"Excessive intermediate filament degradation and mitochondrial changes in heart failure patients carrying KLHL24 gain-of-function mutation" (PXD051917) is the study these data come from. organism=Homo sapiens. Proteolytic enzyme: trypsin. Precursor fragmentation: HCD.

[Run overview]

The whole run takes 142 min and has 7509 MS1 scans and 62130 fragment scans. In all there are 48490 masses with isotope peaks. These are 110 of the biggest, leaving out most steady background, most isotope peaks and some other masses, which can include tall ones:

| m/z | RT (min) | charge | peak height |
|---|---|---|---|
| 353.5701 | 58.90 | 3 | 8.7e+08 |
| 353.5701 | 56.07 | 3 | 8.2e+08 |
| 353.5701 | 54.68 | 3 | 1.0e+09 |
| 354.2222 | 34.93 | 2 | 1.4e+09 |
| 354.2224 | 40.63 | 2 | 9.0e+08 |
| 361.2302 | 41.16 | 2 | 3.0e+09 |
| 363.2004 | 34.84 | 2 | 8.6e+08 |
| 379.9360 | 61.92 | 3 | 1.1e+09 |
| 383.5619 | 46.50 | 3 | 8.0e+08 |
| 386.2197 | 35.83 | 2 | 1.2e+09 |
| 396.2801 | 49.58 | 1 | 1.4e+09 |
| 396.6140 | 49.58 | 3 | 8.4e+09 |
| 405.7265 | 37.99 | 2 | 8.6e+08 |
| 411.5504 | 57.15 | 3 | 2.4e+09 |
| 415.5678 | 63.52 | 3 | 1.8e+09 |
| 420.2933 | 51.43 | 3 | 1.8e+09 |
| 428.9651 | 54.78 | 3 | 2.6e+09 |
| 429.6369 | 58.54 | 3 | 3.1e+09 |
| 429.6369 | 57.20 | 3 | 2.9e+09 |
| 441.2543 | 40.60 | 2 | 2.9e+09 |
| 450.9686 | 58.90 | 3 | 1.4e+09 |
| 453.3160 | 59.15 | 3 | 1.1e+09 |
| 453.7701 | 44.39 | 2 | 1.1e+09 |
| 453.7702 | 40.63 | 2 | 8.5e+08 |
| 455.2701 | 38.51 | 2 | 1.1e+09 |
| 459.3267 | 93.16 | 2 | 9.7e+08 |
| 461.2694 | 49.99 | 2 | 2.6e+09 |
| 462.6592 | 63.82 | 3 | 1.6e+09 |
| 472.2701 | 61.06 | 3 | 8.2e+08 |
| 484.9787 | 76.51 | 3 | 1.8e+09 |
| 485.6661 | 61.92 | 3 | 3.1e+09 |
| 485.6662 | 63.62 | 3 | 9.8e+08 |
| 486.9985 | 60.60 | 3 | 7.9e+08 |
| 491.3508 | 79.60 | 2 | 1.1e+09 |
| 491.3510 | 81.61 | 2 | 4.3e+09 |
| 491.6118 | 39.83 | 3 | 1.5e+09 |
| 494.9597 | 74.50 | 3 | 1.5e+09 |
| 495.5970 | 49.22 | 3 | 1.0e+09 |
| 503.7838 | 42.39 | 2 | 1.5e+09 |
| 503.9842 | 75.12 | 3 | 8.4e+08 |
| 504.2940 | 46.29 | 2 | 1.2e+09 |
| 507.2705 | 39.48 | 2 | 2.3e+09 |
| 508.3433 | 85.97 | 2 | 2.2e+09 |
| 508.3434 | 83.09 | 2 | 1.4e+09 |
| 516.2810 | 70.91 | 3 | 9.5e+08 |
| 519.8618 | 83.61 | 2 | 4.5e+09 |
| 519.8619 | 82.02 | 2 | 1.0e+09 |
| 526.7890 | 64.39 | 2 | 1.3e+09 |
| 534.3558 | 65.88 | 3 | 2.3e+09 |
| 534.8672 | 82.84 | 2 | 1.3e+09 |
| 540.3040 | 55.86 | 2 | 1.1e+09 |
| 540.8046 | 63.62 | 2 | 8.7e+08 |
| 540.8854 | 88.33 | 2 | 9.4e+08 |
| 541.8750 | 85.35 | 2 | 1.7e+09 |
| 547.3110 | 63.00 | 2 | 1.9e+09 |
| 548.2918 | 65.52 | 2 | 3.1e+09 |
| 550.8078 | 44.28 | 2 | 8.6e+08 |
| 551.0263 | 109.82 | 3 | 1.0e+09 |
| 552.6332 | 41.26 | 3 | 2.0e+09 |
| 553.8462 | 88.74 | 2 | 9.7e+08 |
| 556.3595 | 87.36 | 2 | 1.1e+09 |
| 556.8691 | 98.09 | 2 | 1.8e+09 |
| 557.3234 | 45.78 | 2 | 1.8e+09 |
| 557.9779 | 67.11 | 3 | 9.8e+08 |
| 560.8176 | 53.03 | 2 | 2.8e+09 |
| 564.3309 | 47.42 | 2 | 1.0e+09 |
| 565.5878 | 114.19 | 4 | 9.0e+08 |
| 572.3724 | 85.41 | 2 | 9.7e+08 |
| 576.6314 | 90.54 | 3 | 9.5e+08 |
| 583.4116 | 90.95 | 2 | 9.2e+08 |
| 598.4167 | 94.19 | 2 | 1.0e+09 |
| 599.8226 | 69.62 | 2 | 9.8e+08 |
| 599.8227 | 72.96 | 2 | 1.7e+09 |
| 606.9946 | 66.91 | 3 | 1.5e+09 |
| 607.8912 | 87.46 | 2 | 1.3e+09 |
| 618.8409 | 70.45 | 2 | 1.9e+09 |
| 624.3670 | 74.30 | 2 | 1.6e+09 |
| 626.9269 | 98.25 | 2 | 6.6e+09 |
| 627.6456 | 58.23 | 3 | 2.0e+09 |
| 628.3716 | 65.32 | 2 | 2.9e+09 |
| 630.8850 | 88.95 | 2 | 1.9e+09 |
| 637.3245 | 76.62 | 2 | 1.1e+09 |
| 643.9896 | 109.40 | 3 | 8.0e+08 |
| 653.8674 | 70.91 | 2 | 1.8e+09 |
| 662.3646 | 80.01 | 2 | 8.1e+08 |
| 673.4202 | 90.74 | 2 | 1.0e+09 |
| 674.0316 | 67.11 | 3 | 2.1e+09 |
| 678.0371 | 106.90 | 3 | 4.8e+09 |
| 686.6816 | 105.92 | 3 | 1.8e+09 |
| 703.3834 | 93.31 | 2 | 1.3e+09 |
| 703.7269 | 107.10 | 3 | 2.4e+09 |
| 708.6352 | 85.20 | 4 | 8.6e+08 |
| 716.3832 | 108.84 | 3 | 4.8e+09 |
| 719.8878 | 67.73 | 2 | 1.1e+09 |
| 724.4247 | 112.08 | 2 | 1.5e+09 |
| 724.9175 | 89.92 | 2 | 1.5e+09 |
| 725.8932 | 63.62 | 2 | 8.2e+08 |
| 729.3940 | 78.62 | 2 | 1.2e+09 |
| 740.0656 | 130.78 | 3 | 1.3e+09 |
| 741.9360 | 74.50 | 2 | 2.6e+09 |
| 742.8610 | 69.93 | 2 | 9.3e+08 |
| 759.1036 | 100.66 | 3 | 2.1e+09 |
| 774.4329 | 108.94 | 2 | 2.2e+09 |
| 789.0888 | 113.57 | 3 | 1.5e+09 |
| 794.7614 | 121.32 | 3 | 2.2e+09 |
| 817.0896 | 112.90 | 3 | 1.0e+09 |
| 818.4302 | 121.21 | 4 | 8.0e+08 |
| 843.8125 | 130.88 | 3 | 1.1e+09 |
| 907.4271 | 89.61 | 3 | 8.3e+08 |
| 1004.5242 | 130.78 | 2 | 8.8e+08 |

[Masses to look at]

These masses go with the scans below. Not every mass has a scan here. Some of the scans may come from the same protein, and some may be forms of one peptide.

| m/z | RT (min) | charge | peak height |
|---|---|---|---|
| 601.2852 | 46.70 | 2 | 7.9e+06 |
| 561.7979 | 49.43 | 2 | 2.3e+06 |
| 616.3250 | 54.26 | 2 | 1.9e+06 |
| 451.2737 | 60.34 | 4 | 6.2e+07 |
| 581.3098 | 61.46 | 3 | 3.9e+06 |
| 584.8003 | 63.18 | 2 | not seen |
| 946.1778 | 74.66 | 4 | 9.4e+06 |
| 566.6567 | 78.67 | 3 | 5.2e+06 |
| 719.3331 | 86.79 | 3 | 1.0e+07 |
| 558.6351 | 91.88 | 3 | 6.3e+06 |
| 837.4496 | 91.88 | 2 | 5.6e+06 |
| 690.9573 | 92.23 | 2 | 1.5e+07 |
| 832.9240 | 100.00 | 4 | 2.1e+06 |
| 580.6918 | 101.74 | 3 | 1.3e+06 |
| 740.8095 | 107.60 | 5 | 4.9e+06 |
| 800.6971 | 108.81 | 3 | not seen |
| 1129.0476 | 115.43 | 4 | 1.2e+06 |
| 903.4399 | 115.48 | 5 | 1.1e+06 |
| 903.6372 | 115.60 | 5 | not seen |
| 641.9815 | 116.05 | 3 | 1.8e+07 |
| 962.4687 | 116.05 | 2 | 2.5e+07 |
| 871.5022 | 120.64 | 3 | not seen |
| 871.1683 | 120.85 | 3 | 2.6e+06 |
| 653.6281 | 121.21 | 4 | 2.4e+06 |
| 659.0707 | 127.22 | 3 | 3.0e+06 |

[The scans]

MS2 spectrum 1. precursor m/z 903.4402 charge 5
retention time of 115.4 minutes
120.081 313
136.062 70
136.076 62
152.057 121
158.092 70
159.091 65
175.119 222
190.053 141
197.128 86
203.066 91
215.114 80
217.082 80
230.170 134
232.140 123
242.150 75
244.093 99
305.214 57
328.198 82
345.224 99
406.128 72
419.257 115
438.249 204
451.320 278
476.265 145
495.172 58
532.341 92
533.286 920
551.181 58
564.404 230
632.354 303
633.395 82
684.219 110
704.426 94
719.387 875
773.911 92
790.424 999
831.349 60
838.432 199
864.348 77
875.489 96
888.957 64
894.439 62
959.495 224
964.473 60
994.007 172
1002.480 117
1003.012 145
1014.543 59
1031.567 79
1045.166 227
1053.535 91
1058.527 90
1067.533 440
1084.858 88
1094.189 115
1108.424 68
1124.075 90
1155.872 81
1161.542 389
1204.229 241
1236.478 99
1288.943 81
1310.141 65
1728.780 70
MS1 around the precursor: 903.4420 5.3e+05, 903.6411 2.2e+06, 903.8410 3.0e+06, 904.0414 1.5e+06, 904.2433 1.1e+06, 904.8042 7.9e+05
Sequence: [TMTpro]-NLTANGVASREEEEISELQEDDRDQFSDQLASVGMLGR [very high, 99%]
Identified fragments: 175.119 (y1); 232.140 (y2); 345.224 (y3); 476.265 (y4); 533.286 (y5); 632.354 (y6); 719.387 (y7); 790.424 (y8); 1031.567 (y10); 419.257 (b1); 532.341 (b2); 633.395 (b3); 704.426 (b4); 875.489 (b6); 773.911 (b12++); 838.432 (b13++); 959.495 (b15++); 1003.012 (b16++); 1067.533 (b17++); 1124.075 (b18++); 1310.141 (b21++); 1002.480 (b24+++); 1045.166 (b25+++); 1094.189 (b26+++); 1161.542 (b28+++); 1204.229 (b29+++); 158.092 (y1-NH3); 215.114 (y2-NH3); 328.198 (y3-NH3); 1014.543 (y10-NH3); 894.439 (b14-NH3++); 994.007 (b16-H2O++); 1058.527 (b17-H2O++); 203.066 (internal SD); 217.082 (internal SE); 242.150 (internal LQ); 244.093 (internal DQ); 120.081 (immonium F); 305.214 (cleaved tag)

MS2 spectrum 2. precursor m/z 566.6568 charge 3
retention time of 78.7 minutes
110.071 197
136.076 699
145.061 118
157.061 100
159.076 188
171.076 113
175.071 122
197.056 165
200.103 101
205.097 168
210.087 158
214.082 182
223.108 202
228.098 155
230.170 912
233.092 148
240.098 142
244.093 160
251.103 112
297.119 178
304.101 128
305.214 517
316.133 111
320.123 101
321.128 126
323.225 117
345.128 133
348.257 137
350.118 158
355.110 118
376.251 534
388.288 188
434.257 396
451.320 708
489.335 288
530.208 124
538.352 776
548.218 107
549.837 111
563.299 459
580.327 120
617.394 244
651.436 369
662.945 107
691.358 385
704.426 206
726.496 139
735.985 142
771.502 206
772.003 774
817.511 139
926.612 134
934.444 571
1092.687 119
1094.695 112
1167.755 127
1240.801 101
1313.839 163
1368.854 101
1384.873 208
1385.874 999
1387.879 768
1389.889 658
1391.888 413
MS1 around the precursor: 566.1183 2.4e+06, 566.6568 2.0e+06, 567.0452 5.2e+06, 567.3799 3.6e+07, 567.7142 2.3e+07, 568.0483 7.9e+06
Sequence: [TMTpro]-EEQQDILSK[TMTpro] [very high, 99%]
Identified fragments: 451.320 (y1); 538.352 (y2); 651.436 (y3); 434.257 (b1); 563.299 (b2); 691.358 (b3); 934.444 (b5); 305.214 (cleaved tag)

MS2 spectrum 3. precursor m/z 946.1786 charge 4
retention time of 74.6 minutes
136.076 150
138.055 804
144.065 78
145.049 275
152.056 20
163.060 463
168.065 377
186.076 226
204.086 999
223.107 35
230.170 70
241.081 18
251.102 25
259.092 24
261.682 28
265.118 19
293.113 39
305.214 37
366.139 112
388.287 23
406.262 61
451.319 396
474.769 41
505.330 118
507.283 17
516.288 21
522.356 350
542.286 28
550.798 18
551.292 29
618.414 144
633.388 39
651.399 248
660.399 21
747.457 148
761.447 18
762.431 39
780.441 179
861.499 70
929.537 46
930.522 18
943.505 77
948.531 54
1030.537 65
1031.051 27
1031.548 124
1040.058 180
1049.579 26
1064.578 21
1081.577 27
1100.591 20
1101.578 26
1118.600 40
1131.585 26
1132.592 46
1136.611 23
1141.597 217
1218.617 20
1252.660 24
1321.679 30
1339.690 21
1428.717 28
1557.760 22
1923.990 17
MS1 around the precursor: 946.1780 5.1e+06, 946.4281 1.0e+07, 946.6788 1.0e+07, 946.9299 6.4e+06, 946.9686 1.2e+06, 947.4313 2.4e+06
Sequence: [TMTpro]-TVLEN[Glycan:HexNAc2Hex8]STSYEEAK[TMTpro] [high, 90%]
Identified fragments: 451.319 (y1); 522.356 (y2); 261.682 (y2++); 651.399 (y3); 780.441 (y4); 943.505 (y5); 1030.537 (y6); 1131.585 (y7); 1218.617 (y8); 406.262 (b1); 505.330 (b2); 618.414 (b3); 747.457 (b4); 861.499 (b5); 948.531 (b6); 1049.579 (b7); 1136.611 (b8); 1428.717 (b10); 1557.760 (b11); 633.388 (y3-H2O); 762.431 (y4-H2O); 930.522 (b6-H2O); 1118.600 (b8-H2O); 138.055 (HexNAc fragment); 144.065 (HexNAc fragment); 168.065 (HexNAc-2H2O); 186.076 (HexNAc-H2O); 204.086 (HexNAc); 366.139 (HexHexNAc); 1040.058 (Y0++); 1141.597 (Y1++); 223.107 (internal SY-CO); 241.081 (internal EE-H2O); 251.102 (internal SY); 259.092 (internal EE); 265.118 (internal YE-CO); 293.113 (internal YE); 136.076 (immonium Y); 305.214 (cleaved tag)

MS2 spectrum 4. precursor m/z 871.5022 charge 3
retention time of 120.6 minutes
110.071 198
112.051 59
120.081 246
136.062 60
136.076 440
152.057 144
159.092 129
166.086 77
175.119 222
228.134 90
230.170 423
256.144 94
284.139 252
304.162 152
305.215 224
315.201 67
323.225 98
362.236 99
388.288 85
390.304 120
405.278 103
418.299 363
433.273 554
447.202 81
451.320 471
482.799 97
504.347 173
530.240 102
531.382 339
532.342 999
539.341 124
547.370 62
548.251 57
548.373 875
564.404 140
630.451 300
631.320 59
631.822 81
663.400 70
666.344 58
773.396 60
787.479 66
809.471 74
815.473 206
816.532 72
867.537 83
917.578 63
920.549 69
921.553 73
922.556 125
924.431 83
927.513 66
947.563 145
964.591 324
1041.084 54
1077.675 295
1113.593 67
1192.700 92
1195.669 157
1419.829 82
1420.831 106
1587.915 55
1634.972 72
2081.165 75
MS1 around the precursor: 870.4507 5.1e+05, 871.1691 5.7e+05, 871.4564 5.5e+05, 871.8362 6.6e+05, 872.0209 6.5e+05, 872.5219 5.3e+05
Sequence: [TMTpro]-GAVPWYTINLDLPPYK[TMTpro]R via the M+1 peak [very high, 99%]
Identified fragments: 175.119 (y1); 867.537 (y4); 964.591 (y5); 482.799 (y5++); 1077.675 (y6); 539.341 (y6++); 1192.700 (y7); 1419.829 (y9); 362.236 (b1); 433.273 (b2); 532.342 (b3); 815.473 (b5); 947.563 (y5-NH3); 405.278 (a2); 504.347 (a3); 787.479 (a5); 447.202 (internal PWY); 548.251 (internal PWYT); 136.076 (immonium Y); 159.092 (immonium W); 305.215 (cleaved tag); 1420.831 (y9 isotope)

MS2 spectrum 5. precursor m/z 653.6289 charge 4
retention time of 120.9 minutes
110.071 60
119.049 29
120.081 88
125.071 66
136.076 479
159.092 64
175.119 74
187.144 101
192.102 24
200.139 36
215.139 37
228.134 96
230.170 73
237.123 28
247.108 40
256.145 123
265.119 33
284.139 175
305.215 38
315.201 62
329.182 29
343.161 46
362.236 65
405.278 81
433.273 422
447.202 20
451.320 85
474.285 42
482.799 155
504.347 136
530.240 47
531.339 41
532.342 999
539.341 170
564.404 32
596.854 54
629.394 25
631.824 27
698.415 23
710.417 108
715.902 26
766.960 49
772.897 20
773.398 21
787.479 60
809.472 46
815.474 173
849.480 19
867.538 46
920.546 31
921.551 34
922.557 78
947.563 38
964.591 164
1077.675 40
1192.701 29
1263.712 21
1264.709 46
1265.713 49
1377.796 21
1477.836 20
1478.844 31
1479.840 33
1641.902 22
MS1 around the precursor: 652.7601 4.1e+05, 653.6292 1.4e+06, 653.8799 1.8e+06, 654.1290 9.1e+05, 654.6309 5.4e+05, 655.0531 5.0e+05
Sequence: [TMTpro]-GAVPWYTINLDLPPYK[TMTpro]R [very high, 99%]
Identified fragments: 175.119 (y1); 867.538 (y4); 964.591 (y5); 482.799 (y5++); 1077.675 (y6); 539.341 (y6++); 1192.701 (y7); 596.854 (y7++); 710.417 (y9++); 766.960 (y10++); 362.236 (b1); 433.273 (b2); 532.342 (b3); 629.394 (b4); 815.474 (b5); 947.563 (y5-NH3); 474.285 (y5-NH3++); 405.278 (a2); 504.347 (a3); 787.479 (a5); 187.144 (internal TI-CO); 200.139 (internal IN-CO); 215.139 (internal TI); 228.134 (internal IN); 237.123 (internal YT-CO); 247.108 (internal YT-H2O); 256.145 (internal PW-CO); 265.119 (internal YT); 284.139 (internal PW); 329.182 (internal TIN); 343.161 (internal NLD); 447.202 (internal PWY); 136.076 (immonium Y); 159.092 (immonium W); 305.215 (cleaved tag)

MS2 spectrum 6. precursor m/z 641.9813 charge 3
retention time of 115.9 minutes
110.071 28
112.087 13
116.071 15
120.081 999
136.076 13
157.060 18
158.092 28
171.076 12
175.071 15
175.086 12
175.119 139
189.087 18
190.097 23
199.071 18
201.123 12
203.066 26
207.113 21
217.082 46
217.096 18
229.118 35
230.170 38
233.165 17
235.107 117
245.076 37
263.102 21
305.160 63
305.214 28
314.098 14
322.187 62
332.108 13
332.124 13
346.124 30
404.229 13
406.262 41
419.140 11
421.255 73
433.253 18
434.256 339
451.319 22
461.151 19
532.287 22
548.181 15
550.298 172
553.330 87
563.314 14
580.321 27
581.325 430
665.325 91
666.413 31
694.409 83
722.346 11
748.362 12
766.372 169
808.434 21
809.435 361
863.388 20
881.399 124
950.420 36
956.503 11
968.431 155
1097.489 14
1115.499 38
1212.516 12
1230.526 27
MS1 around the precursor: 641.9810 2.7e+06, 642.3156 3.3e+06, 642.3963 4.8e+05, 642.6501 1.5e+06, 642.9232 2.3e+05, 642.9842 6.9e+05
Sequence: [TMTpro]-EFIDFSDTDEVFR [very high, 99%]
Identified fragments: 175.119 (y1); 322.187 (y2); 421.255 (y3); 550.298 (y4); 665.325 (y5); 766.372 (y6); 881.399 (y7); 968.431 (y8); 1115.499 (y9); 1230.526 (y10); 434.256 (b1); 581.325 (b2); 694.409 (b3); 809.435 (b4); 956.503 (b5); 158.092 (y1-NH3); 305.160 (y2-NH3); 404.229 (y3-NH3); 532.287 (y4-H2O); 748.362 (y6-H2O); 863.388 (y7-H2O); 950.420 (y8-H2O); 1097.489 (y9-H2O); 1212.516 (y10-H2O); 563.314 (b2-H2O); 406.262 (a1); 553.330 (a2); 666.413 (a3); 175.071 (internal SD-CO); 189.087 (internal DT-CO); 199.071 (internal DT-H2O); 201.123 (internal ID-CO); 203.066 (internal SD); 207.113 (internal FS-CO); 217.082 (internal DT); 217.096 (internal FS-H2O); 229.118 (internal ID); 235.107 (internal FS); 245.076 (internal DE); 263.102 (internal DF); 314.098 (internal DTD-H2O); 332.108 (internal DTD); 346.124 (internal TDE); 419.140 (internal SDTD); 461.151 (internal DTDE); 112.087 (immonium R-NH3); 120.081 (immonium F); 305.214 (cleaved tag)

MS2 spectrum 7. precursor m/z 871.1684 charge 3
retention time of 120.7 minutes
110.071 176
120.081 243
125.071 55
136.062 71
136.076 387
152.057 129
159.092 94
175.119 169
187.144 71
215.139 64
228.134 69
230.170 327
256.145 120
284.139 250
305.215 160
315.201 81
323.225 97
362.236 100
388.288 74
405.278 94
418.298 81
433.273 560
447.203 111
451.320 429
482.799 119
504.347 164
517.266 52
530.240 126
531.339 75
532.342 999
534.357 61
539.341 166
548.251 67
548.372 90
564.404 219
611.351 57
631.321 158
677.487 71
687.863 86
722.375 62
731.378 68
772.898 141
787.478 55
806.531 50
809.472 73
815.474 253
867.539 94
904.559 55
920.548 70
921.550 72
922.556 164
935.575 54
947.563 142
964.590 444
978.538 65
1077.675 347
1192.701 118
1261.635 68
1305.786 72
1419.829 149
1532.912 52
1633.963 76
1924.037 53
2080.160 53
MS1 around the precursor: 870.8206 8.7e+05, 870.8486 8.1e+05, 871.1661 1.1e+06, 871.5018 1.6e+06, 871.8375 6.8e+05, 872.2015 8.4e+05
The same neutral mass as scan 5, at another charge and at about the same time. Shared peaks include that scan's b5, y1, y4, y5, y5++, y6, y6++ and y7.
Sequence: [TMTpro]-GAVPWYTINLDLPPYK[TMTpro]R [very high, 99%]
Identified fragments: 175.119 (y1); 867.539 (y4); 964.590 (y5); 482.799 (y5++); 1077.675 (y6); 539.341 (y6++); 1192.701 (y7); 1305.786 (y8); 1419.829 (y9); 1532.912 (y10); 1633.963 (y11); 2080.160 (y14); 362.236 (b1); 433.273 (b2); 532.342 (b3); 815.474 (b5); 978.538 (b6); 947.563 (y5-NH3); 405.278 (a2); 504.347 (a3); 787.478 (a5); 187.144 (internal TI-CO); 215.139 (internal TI); 228.134 (internal IN); 256.145 (internal PW-CO); 284.139 (internal PW); 447.203 (internal PWY); 548.251 (internal PWYT); 136.076 (immonium Y); 159.092 (immonium W); 305.215 (cleaved tag)

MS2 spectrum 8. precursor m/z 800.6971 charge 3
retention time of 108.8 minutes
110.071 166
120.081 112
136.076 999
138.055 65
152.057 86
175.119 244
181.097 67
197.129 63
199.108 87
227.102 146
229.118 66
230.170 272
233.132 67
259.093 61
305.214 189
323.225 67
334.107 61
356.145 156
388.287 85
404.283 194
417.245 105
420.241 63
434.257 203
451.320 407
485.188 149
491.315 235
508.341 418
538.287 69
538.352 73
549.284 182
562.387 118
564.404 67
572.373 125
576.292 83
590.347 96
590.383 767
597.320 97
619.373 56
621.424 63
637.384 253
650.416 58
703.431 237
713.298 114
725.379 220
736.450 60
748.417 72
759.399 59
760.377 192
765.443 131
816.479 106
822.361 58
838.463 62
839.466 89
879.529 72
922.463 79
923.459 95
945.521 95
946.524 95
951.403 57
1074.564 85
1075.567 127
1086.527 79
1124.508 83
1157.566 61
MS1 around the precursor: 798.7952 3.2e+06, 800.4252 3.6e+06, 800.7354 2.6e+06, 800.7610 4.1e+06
Sequence: [TMTpro]-EDPNYYSYLEMDLQC[Carbamidomethyl]R [very high, 99%]
Identified fragments: 175.119 (y1); 576.292 (y4); 822.361 (y6); 951.403 (y7); 434.257 (b1); 549.284 (b2); 760.377 (b4); 136.076 (immonium Y); 305.214 (cleaved tag)
Likely interfering peptide: [TMTpro]-VSVPEEELDAM[Oxidation]LQEGK[TMTpro], charge 3, m/z 800.09; its peaks: 451.320 (y1); 491.315 (b2); 508.341 (y2); 590.383 (b3); 637.384 (y3); 765.443 (y4); 816.479 (b5); 945.521 (b6); 1074.564 (b7)

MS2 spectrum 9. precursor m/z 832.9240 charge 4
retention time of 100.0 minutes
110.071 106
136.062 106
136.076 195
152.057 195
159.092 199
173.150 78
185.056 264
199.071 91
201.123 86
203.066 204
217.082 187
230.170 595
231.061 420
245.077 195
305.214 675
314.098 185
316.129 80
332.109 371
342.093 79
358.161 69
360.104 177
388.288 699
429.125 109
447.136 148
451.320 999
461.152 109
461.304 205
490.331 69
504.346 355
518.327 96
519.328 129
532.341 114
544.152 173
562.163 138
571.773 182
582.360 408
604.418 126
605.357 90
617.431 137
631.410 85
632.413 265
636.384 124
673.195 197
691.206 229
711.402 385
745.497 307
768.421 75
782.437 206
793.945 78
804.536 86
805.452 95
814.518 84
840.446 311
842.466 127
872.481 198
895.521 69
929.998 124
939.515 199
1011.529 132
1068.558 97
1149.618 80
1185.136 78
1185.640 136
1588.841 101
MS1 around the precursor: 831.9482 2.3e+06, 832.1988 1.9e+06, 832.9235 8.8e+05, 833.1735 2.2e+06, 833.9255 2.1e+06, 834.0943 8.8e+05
Sequence: DDTDDEIAK[TMTpro]YDGK[TMTpro]WEVEEMK[TMTpro] [very high, 99%]
Identified fragments: 451.320 (y1); 582.360 (y2); 711.402 (y3); 840.446 (y4); 939.515 (y5); 1068.558 (y6); 872.481 (y9++); 929.998 (y10++); 1011.529 (y11++); 842.466 (y13+++); 231.061 (b2); 332.109 (b3); 447.136 (b4); 562.163 (b5); 691.206 (b6); 314.098 (b3-H2O); 429.125 (b4-H2O); 544.152 (b5-H2O); 673.195 (b6-H2O); 203.066 (a2); 199.071 (internal DT-H2O); 217.082 (internal DT); 245.077 (internal DE); 316.129 (internal WE); 342.093 (internal DDE-H2O); 358.161 (internal DEI); 360.104 (internal DDE); 461.152 (internal TDDE); 490.331 (internal GK[TMTpro]); 504.346 (internal AK[TMTpro]); 605.357 (internal DGK[TMTpro]); 617.431 (internal IAK[TMTpro]); 768.421 (internal K[TMTpro]YDG); 782.437 (internal AK[TMTpro]YD); 805.452 (internal GK[TMTpro]WE); 136.076 (immonium Y); 159.092 (immonium W); 305.214 (cleaved tag)

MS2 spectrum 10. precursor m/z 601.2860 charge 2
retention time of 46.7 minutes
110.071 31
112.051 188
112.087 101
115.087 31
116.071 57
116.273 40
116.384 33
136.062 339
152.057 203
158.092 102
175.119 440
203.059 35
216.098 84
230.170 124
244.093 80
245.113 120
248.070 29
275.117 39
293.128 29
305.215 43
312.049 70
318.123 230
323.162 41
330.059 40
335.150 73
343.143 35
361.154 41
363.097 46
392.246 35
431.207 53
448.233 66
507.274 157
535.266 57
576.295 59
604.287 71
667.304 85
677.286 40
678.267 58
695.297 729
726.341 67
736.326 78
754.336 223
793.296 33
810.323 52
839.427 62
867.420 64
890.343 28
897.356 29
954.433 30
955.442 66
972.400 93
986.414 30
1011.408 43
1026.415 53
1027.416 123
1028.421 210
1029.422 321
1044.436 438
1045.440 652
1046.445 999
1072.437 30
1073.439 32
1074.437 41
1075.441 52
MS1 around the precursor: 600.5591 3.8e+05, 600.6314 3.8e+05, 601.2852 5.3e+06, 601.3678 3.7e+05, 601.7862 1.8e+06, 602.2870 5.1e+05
Sequence: [TMTpro]-SDC[Carbamidomethyl]SLC[Carbamidomethyl]R [very high, 99%]
Identified fragments: 175.119 (y1); 335.150 (y2); 448.233 (y3); 535.266 (y4); 695.297 (y5); 810.323 (y6); 392.246 (b1); 507.274 (b2); 667.304 (b3); 754.336 (b4); 867.420 (b5); 158.092 (y1-NH3); 318.123 (y2-NH3); 431.207 (y3-NH3); 677.286 (y5-H2O); 678.267 (y5-NH3); 793.296 (y6-NH3); 736.326 (b4-H2O); 726.341 (a4); 839.427 (a5); 343.143 (internal C[Carbamidomethyl]SL-H2O); 361.154 (internal C[Carbamidomethyl]SL); 363.097 (internal DC[Carbamidomethyl]S); 112.087 (immonium R-NH3); 305.215 (cleaved tag)

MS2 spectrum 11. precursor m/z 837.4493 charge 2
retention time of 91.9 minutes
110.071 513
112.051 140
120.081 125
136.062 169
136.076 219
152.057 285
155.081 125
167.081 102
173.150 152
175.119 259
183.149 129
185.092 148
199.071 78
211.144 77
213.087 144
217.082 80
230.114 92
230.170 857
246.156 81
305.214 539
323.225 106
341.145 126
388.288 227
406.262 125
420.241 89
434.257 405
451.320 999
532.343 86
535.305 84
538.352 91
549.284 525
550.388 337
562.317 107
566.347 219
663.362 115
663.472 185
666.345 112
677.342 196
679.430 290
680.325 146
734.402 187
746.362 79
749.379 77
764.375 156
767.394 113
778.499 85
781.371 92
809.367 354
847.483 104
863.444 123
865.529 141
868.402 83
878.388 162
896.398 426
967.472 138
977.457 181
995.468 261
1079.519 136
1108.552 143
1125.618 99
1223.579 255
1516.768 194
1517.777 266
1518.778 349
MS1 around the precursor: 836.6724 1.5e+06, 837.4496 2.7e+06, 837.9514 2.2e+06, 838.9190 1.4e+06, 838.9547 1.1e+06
Sequence: [TMTpro]-EDMESVLDK[TMTpro] [very high, 99%]
Identified fragments: 451.320 (y1); 566.347 (y2); 679.430 (y3); 778.499 (y4); 865.529 (y5); 1125.618 (y7); 434.257 (b1); 549.284 (b2); 680.325 (b3); 809.367 (b4); 896.398 (b5); 995.468 (b6); 1108.552 (b7); 1223.579 (b8); 878.388 (b5-H2O); 977.457 (b6-H2O); 406.262 (a1); 781.371 (a4); 868.402 (a5); 967.472 (a6); 305.214 (cleaved tag)

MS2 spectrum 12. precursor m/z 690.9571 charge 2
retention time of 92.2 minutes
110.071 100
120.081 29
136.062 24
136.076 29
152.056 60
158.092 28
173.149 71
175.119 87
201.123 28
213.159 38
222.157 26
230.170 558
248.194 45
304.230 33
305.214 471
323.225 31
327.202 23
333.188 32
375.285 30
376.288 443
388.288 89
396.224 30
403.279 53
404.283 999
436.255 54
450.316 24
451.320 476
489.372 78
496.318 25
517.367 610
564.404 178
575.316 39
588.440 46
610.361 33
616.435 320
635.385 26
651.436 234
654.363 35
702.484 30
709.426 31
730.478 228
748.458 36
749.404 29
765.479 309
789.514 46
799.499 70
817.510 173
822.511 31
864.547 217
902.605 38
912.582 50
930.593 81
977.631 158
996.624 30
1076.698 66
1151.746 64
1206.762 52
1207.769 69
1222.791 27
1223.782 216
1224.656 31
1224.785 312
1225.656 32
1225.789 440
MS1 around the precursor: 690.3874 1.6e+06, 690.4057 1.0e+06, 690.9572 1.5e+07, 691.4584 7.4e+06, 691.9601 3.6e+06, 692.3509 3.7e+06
Sequence: [TMTpro]-VIVNSLK[TMTpro] [very high, 99%]
Identified fragments: 451.320 (y1); 564.404 (y2); 651.436 (y3); 765.479 (y4); 864.547 (y5); 977.631 (y6); 404.283 (b1); 517.367 (b2); 616.435 (b3); 730.478 (b4); 817.510 (b5); 930.593 (b6); 748.458 (y4-NH3); 799.499 (b5-H2O); 912.582 (b6-H2O); 376.288 (a1); 489.372 (a2); 588.440 (a3); 702.484 (a4); 789.514 (a5); 902.605 (a6); 201.123 (internal SL); 213.159 (internal IV); 327.202 (internal IVN); 305.214 (cleaved tag)

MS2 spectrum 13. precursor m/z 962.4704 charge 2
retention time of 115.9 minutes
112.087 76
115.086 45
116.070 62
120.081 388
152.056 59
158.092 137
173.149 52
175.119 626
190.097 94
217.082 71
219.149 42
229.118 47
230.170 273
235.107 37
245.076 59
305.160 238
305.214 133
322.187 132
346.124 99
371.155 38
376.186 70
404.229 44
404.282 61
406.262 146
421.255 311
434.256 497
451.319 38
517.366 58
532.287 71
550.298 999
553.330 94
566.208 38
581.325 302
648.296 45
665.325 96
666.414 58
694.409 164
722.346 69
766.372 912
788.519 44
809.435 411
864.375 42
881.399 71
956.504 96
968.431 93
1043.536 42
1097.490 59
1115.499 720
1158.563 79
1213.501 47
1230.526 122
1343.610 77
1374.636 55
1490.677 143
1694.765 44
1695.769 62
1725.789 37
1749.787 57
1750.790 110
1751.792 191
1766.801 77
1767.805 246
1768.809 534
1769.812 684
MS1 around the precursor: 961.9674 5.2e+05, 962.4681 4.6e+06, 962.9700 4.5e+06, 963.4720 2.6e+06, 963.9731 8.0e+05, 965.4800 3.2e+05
Same neutral mass as scan 6, in a different charge state and at about the same time. Recurring here: scan 6's y3, y4, y5, y6, y7, y8, y9 and y10.
Sequence: [TMTpro]-EFIDFSDTDEVFR [very high, 99%]
Identified fragments: 175.119 (y1); 322.187 (y2); 421.255 (y3); 550.298 (y4); 665.325 (y5); 766.372 (y6); 881.399 (y7); 968.431 (y8); 1115.499 (y9); 1230.526 (y10); 1343.610 (y11); 1490.677 (y12); 434.256 (b1); 581.325 (b2); 694.409 (b3); 809.435 (b4); 956.504 (b5); 1043.536 (b6); 1158.563 (b7); 1374.636 (b9); 158.092 (y1-NH3); 305.160 (y2-NH3); 404.229 (y3-NH3); 532.287 (y4-H2O); 648.296 (y5-NH3); 864.375 (y7-NH3); 1097.490 (y9-H2O); 1213.501 (y10-NH3); 406.262 (a1); 553.330 (a2); 666.414 (a3); 217.082 (internal DT); 229.118 (internal ID); 235.107 (internal FS); 245.076 (internal DE); 346.124 (internal TDE); 376.186 (internal FID); 112.087 (immonium R-NH3); 120.081 (immonium F); 305.214 (cleaved tag)

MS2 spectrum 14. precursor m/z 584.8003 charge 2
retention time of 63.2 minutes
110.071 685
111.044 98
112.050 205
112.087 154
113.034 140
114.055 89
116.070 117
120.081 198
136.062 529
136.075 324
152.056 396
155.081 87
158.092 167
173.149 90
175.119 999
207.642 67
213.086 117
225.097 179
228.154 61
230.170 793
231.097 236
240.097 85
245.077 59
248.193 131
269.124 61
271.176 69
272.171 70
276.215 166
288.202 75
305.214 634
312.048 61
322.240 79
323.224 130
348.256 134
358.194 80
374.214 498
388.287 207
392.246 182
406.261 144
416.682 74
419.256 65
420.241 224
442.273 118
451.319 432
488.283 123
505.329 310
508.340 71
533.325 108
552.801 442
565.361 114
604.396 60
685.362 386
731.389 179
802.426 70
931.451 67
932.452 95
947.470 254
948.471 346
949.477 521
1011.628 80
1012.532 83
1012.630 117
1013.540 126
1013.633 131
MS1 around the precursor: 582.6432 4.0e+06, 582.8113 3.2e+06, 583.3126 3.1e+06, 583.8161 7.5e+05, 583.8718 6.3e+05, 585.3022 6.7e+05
Sequence: [TMTpro]-DIM[Oxidation]DAQR [high, 90%]
Identified fragments: 175.119 (y1); 374.214 (y3); 420.241 (b1); 533.325 (b2); 158.092 (y1-NH3); 685.362 (y6-CH4SO); 731.389 (b4-CH4SO); 802.426 (b5-CH4SO); 392.246 (a1); 505.329 (a2); 552.801 (parent-CH4SO++); 112.087 (immonium R-NH3); 305.214 (cleaved tag)

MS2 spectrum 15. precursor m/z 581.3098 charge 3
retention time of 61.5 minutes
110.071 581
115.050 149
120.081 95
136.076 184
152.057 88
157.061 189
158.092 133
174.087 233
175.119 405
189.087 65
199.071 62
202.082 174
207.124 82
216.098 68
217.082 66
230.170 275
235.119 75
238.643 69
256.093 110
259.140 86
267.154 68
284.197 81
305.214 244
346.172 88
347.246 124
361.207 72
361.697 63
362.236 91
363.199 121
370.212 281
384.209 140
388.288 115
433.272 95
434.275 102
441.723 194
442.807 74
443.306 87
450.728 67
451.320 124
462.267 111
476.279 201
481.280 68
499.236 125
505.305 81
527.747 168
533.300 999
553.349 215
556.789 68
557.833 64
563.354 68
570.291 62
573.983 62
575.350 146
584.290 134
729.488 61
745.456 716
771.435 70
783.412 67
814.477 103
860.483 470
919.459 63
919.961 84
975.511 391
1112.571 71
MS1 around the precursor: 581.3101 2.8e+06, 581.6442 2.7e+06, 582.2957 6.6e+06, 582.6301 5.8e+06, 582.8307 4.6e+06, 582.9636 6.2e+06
Sequence: [TMTpro]-GNGPHDN[Deamidated]GIIVSTR [very high, 99%]
Identified fragments: 175.119 (y1); 363.199 (y3); 462.267 (y4); 575.350 (y5); 745.456 (y7); 860.483 (y8); 975.511 (y9); 1112.571 (y10); 556.789 (y10++); 362.236 (b1); 476.279 (b2); 533.300 (b3); 384.209 (b5++); 441.723 (b6++); 499.236 (b7++); 527.747 (b8++); 584.290 (b9++); 158.092 (y1-NH3); 259.140 (y2-NH3); 346.172 (y3-NH3); 505.305 (a3); 189.087 (internal ST); 207.124 (internal PH-CO); 235.119 (internal PH); 284.197 (internal GII); 110.071 (immonium H); 305.214 (cleaved tag)

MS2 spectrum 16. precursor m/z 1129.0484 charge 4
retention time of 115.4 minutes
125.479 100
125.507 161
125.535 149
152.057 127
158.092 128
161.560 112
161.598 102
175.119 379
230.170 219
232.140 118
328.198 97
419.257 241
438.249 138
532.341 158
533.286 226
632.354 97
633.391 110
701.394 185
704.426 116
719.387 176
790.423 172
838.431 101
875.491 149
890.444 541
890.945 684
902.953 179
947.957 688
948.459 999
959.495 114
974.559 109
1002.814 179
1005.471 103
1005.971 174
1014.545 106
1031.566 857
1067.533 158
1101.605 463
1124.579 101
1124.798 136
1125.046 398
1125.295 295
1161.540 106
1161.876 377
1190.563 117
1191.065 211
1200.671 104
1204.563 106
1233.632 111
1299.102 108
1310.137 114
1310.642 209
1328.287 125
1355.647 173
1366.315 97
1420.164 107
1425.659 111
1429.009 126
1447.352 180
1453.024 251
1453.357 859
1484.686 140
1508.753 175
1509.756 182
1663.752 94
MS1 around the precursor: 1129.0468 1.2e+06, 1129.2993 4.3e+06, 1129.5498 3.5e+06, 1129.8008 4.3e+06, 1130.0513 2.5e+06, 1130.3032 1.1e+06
The same neutral mass as scan 1, in a different charge state and at about the same time. The peaks in common include that scan's b28+++, y1, y2, y5, y6, y7, y8 and y10.
Sequence: [TMTpro]-NLTANGVASREEEEISELQEDDRDQFSDQLASVGMLGR [very high, 99%]
Identified fragments: 175.119 (y1); 232.140 (y2); 533.286 (y5); 632.354 (y6); 719.387 (y7); 790.423 (y8); 1031.566 (y10); 1233.632 (y12); 1508.753 (y14); 890.444 (y16++); 947.957 (y17++); 1005.471 (y18++); 1190.563 (y21++); 419.257 (b1); 532.341 (b2); 633.391 (b3); 704.426 (b4); 875.491 (b6); 974.559 (b7); 838.431 (b13++); 902.953 (b14++); 959.495 (b15++); 1067.533 (b17++); 1310.137 (b21++); 1161.540 (b28+++); 158.092 (y1-NH3); 328.198 (y3-NH3); 1014.545 (y10-NH3); 1124.798 (parent-NH3++++); 890.945 (y16++ isotope); 948.459 (y17++ isotope); 1005.971 (y18++ isotope); 1125.046 (parent-NH3++++ isotope); 1125.295 (parent-NH3++++ 2nd isotope); 1161.876 (b28+++ isotope); 1191.065 (y21++ isotope); 1310.642 (b21++ isotope); 1509.756 (y14 isotope)

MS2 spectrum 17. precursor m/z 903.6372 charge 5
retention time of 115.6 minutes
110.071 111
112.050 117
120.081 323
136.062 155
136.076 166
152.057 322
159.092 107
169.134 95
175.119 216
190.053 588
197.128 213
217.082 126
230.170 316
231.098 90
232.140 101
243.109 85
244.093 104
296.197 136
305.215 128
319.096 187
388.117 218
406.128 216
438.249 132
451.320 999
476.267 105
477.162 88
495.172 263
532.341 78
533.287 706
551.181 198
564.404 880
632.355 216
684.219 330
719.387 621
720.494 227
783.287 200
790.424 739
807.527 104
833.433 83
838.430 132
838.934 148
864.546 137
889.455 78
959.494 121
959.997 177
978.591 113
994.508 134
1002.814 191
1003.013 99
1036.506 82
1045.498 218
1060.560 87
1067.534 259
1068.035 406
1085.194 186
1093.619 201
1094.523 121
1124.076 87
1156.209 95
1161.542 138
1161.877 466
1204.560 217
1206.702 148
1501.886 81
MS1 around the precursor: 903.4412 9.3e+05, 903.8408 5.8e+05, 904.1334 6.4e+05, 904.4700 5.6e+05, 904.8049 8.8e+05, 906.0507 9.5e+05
Sequence: [TMTpro]-NLTANGVASREEEEISELQ[Deamidated]EDDRDQFSDQLASVGMLGR [very low, 25%] / [TMTpro]-NLTANGVASREEEEISELQEDDRDQ[Deamidated]FSDQLASVGMLGR [very low, 20%] / [TMTpro]-NLTANGVASREEEEISELQEDDRDQFSDQ[Deamidated]LASVGMLGR [very low, 15%] / [TMTpro]-NLTANGVASREEEEISELQEDDRDQFSDQLASVGMLGR via the M+1 peak [very low, 15%]
Identified fragments for the leading candidate: 175.119 (y1); 232.140 (y2); 476.267 (y4); 533.287 (y5); 632.355 (y6); 719.387 (y7); 790.424 (y8); 532.341 (b2); 838.430 (b13++); 959.494 (b15++); 1003.013 (b16++); 1067.534 (b17++); 1124.076 (b18++); 1002.814 (b24+++); 1045.498 (b25+++); 1094.523 (b26+++); 1161.877 (b28+++); 1204.560 (b29+++); 243.109 (internal ANG); 120.081 (immonium F); 305.215 (cleaved tag); 838.934 (b13++ isotope); 959.997 (b15++ isotope); 1068.035 (b17++ isotope)

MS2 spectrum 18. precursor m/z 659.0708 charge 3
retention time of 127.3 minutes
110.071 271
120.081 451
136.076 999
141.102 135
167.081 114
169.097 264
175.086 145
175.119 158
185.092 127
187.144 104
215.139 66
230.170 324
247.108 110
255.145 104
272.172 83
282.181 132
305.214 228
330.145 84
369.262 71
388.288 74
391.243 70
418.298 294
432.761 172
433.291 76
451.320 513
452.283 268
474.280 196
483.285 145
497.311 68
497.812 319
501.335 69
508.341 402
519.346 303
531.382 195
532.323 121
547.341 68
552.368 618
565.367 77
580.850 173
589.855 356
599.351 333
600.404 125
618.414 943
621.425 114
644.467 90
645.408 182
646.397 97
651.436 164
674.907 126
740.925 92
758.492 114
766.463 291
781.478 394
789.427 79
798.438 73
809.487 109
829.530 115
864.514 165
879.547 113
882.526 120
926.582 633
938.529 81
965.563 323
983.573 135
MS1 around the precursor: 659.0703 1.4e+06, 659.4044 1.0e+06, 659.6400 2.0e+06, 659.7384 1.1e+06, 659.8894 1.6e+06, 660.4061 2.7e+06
Sequence: [TMTpro]-LTVYTTLIDVTK[TMTpro] [very high, 99%]
Identified fragments: 451.320 (y1); 552.368 (y2); 651.436 (y3); 766.463 (y4); 879.547 (y5); 547.341 (y7++); 418.298 (b1); 519.346 (b2); 618.414 (b3); 781.478 (b4); 882.526 (b5); 983.573 (b6); 501.335 (b2-H2O); 600.404 (b3-H2O); 864.514 (b5-H2O); 965.563 (b6-H2O); 187.144 (internal TL-CO); 215.139 (internal TL); 136.076 (immonium Y); 305.214 (cleaved tag)
Likely interfering peptide: [TMTpro]-K[TMTpro]QEPSLGC[Carbamidomethyl]SIPAILFLPR, charge 4, m/z 659.39; its peaks: 175.119 (y1); 272.172 (y2); 532.323 (y4); 645.408 (y5); 758.492 (y6); 829.530 (y7); 926.582 (y8)

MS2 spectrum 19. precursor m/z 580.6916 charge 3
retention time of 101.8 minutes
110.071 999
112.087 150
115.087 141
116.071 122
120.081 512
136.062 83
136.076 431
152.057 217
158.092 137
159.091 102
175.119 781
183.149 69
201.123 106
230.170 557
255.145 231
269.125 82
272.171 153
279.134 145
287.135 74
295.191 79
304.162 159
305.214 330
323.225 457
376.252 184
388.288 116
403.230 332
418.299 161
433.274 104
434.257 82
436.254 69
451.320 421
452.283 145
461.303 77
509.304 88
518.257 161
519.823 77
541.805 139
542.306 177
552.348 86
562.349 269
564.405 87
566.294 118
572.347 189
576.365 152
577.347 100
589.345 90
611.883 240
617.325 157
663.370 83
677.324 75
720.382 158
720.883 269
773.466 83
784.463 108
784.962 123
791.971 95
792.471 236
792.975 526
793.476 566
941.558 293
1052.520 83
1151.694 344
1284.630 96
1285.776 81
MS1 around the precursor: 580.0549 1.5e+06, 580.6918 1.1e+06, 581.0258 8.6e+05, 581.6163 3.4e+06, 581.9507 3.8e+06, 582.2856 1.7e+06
Sequence: [TMTpro]-AGRPLPAALAFVPR [very high, 99%]
Identified fragments: 175.119 (y1); 272.171 (y2); 589.345 (y5); 773.466 (y7); 941.558 (y9); 1151.694 (y11); 376.252 (b1); 433.274 (b2); 295.191 (b3++); 519.823 (b8++); 576.365 (b9++); 611.883 (b10++); 158.092 (y1-NH3); 255.145 (y2-NH3); 572.347 (b3-NH3); 112.087 (immonium R-NH3); 120.081 (immonium F); 305.214 (cleaved tag)

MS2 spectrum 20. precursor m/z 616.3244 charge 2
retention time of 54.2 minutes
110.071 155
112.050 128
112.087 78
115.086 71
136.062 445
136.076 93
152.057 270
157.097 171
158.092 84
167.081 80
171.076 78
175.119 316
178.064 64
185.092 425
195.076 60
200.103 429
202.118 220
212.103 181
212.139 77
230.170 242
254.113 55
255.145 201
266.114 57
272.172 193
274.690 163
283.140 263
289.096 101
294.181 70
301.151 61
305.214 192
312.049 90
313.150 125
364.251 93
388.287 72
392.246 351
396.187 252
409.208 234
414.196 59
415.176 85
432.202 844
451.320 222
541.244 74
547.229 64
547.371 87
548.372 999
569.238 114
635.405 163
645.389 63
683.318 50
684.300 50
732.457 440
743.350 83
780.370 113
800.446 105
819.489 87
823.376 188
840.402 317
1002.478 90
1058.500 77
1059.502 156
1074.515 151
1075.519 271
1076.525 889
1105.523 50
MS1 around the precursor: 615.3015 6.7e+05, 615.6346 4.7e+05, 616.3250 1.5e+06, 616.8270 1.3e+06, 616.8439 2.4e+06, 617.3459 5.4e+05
Sequence: [TMTpro]-SPPVDC[Carbamidomethyl]PR [very high, 99%]
Identified fragments: 175.119 (y1); 272.172 (y2); 432.202 (y3); 547.229 (y4); 743.350 (y6); 840.402 (y7); 392.246 (b1); 800.446 (b5); 158.092 (y1-NH3); 255.145 (y2-NH3); 415.176 (y3-NH3); 823.376 (y7-NH3); 364.251 (a1); 294.181 (internal PPV); 409.208 (internal PPVD); 569.238 (internal PPVDC[Carbamidomethyl]); 112.087 (immonium R-NH3); 305.214 (cleaved tag)

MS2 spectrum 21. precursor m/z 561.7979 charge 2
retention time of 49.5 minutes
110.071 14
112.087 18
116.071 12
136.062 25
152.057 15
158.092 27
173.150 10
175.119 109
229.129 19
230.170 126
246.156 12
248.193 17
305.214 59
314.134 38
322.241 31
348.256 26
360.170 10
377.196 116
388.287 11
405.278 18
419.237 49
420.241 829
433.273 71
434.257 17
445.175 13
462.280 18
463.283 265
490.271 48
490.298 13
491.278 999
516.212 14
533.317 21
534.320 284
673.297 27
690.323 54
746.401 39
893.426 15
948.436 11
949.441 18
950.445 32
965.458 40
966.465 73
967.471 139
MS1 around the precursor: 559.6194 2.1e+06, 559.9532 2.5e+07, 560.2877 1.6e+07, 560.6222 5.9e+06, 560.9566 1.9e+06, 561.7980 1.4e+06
Sequence: [TMTpro]-QPTDMAR [high, 90%]
Identified fragments: 175.119 (y1); 246.156 (y2); 377.196 (y3); 690.323 (y6); 433.273 (b1); 746.401 (b4); 158.092 (y1-NH3); 229.129 (y2-NH3); 360.170 (y3-NH3); 673.297 (y6-NH3); 405.278 (a1); 112.087 (immonium R-NH3); 305.214 (cleaved tag)

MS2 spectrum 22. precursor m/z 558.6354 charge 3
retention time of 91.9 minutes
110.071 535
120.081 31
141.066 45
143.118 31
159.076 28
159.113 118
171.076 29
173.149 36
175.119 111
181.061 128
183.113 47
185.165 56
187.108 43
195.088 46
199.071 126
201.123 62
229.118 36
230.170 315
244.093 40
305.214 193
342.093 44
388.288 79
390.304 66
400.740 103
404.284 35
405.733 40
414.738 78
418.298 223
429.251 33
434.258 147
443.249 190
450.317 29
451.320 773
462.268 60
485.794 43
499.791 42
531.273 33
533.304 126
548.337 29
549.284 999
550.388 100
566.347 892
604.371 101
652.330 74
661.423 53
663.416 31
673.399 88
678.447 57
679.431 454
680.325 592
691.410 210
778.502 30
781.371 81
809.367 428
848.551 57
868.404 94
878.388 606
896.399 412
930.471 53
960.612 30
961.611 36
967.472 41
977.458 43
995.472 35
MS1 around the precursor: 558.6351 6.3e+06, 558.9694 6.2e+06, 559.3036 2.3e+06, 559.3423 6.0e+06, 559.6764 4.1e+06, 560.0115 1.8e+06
Same neutral mass as scan 11, in a different charge state and at about the same time. Recurring here: scan 11's b3, b4, b5, b6, y1, y2, y3 and y4.
Sequence: [TMTpro]-EDMESVLDK[TMTpro] [very high, 99%]
Identified fragments: 451.320 (y1); 566.347 (y2); 679.431 (y3); 778.502 (y4); 434.258 (b1); 549.284 (b2); 680.325 (b3); 809.367 (b4); 896.399 (b5); 995.472 (b6); 548.337 (y2-H2O); 661.423 (y3-H2O); 531.273 (b2-H2O); 878.388 (b5-H2O); 977.458 (b6-H2O); 652.330 (a3); 781.371 (a4); 868.404 (a5); 967.472 (a6); 159.113 (internal SV-CO); 187.108 (internal SV); 201.123 (internal LD-CO); 229.118 (internal LD); 305.214 (cleaved tag)

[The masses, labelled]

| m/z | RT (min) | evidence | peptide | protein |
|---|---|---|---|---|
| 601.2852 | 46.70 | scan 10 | [TMTpro]-SDC[Carbamidomethyl]SLC[Carbamidomethyl]R | PLXNB2 |
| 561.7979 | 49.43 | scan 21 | [TMTpro]-QPTDMAR | CADPS (or a close relative) |
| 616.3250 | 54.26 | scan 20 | [TMTpro]-SPPVDC[Carbamidomethyl]PR | CARMIL1 |
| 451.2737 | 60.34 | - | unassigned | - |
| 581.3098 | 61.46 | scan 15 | [TMTpro]-GNGPHDN[Deamidated]GIIVSTR | PLXNB2 |
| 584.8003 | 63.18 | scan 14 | [TMTpro]-DIM[Oxidation]DAQR | SRPRA |
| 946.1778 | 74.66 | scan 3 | [TMTpro]-TVLEN[Glycan:HexNAc2Hex8]STSYEEAK[TMTpro] | ASAH1 |
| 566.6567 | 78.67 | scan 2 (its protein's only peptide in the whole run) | [TMTpro]-EEQQDILSK[TMTpro] | GAK (rests on one peptide) |
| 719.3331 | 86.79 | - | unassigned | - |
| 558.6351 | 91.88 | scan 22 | [TMTpro]-EDMESVLDK[TMTpro] | SRPRA |
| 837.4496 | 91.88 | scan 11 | [TMTpro]-EDMESVLDK[TMTpro] | SRPRA |
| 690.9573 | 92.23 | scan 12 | [TMTpro]-VIVNSLK[TMTpro] | ASAH1 |
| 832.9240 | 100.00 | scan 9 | DDTDDEIAK[TMTpro]YDGK[TMTpro]WEVEEMK[TMTpro] | CANX |
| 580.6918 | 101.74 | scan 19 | [TMTpro]-AGRPLPAALAFVPR | HECTD3 |
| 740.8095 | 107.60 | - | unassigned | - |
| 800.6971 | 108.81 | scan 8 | [TMTpro]-EDPNYYSYLEMDLQC[Carbamidomethyl]R | PLXNB2 |
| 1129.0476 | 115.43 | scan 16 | [TMTpro]-NLTANGVASREEEEISELQEDDRDQFSDQLASVGMLGR | XPO4 |
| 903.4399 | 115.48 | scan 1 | [TMTpro]-NLTANGVASREEEEISELQEDDRDQFSDQLASVGMLGR | XPO4 |
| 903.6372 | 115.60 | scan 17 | [TMTpro]-NLTANGVASREEEEISELQ[Deamidated]EDDRDQFSDQLASVGMLGR (only a guess) | XPO4, if the peptide is right |
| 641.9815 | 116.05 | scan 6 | [TMTpro]-EFIDFSDTDEVFR | XPO4 |
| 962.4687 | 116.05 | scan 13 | [TMTpro]-EFIDFSDTDEVFR | XPO4 |
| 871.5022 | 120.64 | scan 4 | [TMTpro]-GAVPWYTINLDLPPYK[TMTpro]R via the M+1 peak | ASAH1 |
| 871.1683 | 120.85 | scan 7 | [TMTpro]-GAVPWYTINLDLPPYK[TMTpro]R | ASAH1 |
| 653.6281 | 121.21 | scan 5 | [TMTpro]-GAVPWYTINLDLPPYK[TMTpro]R | ASAH1 |
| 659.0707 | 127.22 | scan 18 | [TMTpro]-LTVYTTLIDVTK[TMTpro] | ASAH1 |

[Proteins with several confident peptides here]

- Scans 1, 6, 13 and 16: 2 peptides of Exportin-4 (XPO4, Q9C0E2). These scans cover residues 449-486 and 925-937 of its 1151 residues. Scan 17 may belong here too.
- Scans 3, 4, 5, 7, 12 and 18: 4 peptides of Acid ceramidase (ASAH1, Q13510). These scans cover residues 45-61, 75-81, 255-267 and 367-378 of its 395 residues.
- Scans 8, 10 and 15: 3 peptides of Plexin-B2 (PLXNB2, O15031). These scans cover residues 173-186, 252-267 and 765-771 of its 1838 residues.
- Scans 11, 14 and 22: 2 peptides of Signal recognition particle receptor subunit alpha (SRPRA, P08240). These scans cover residues 336-344 and 408-414 of its 638 residues.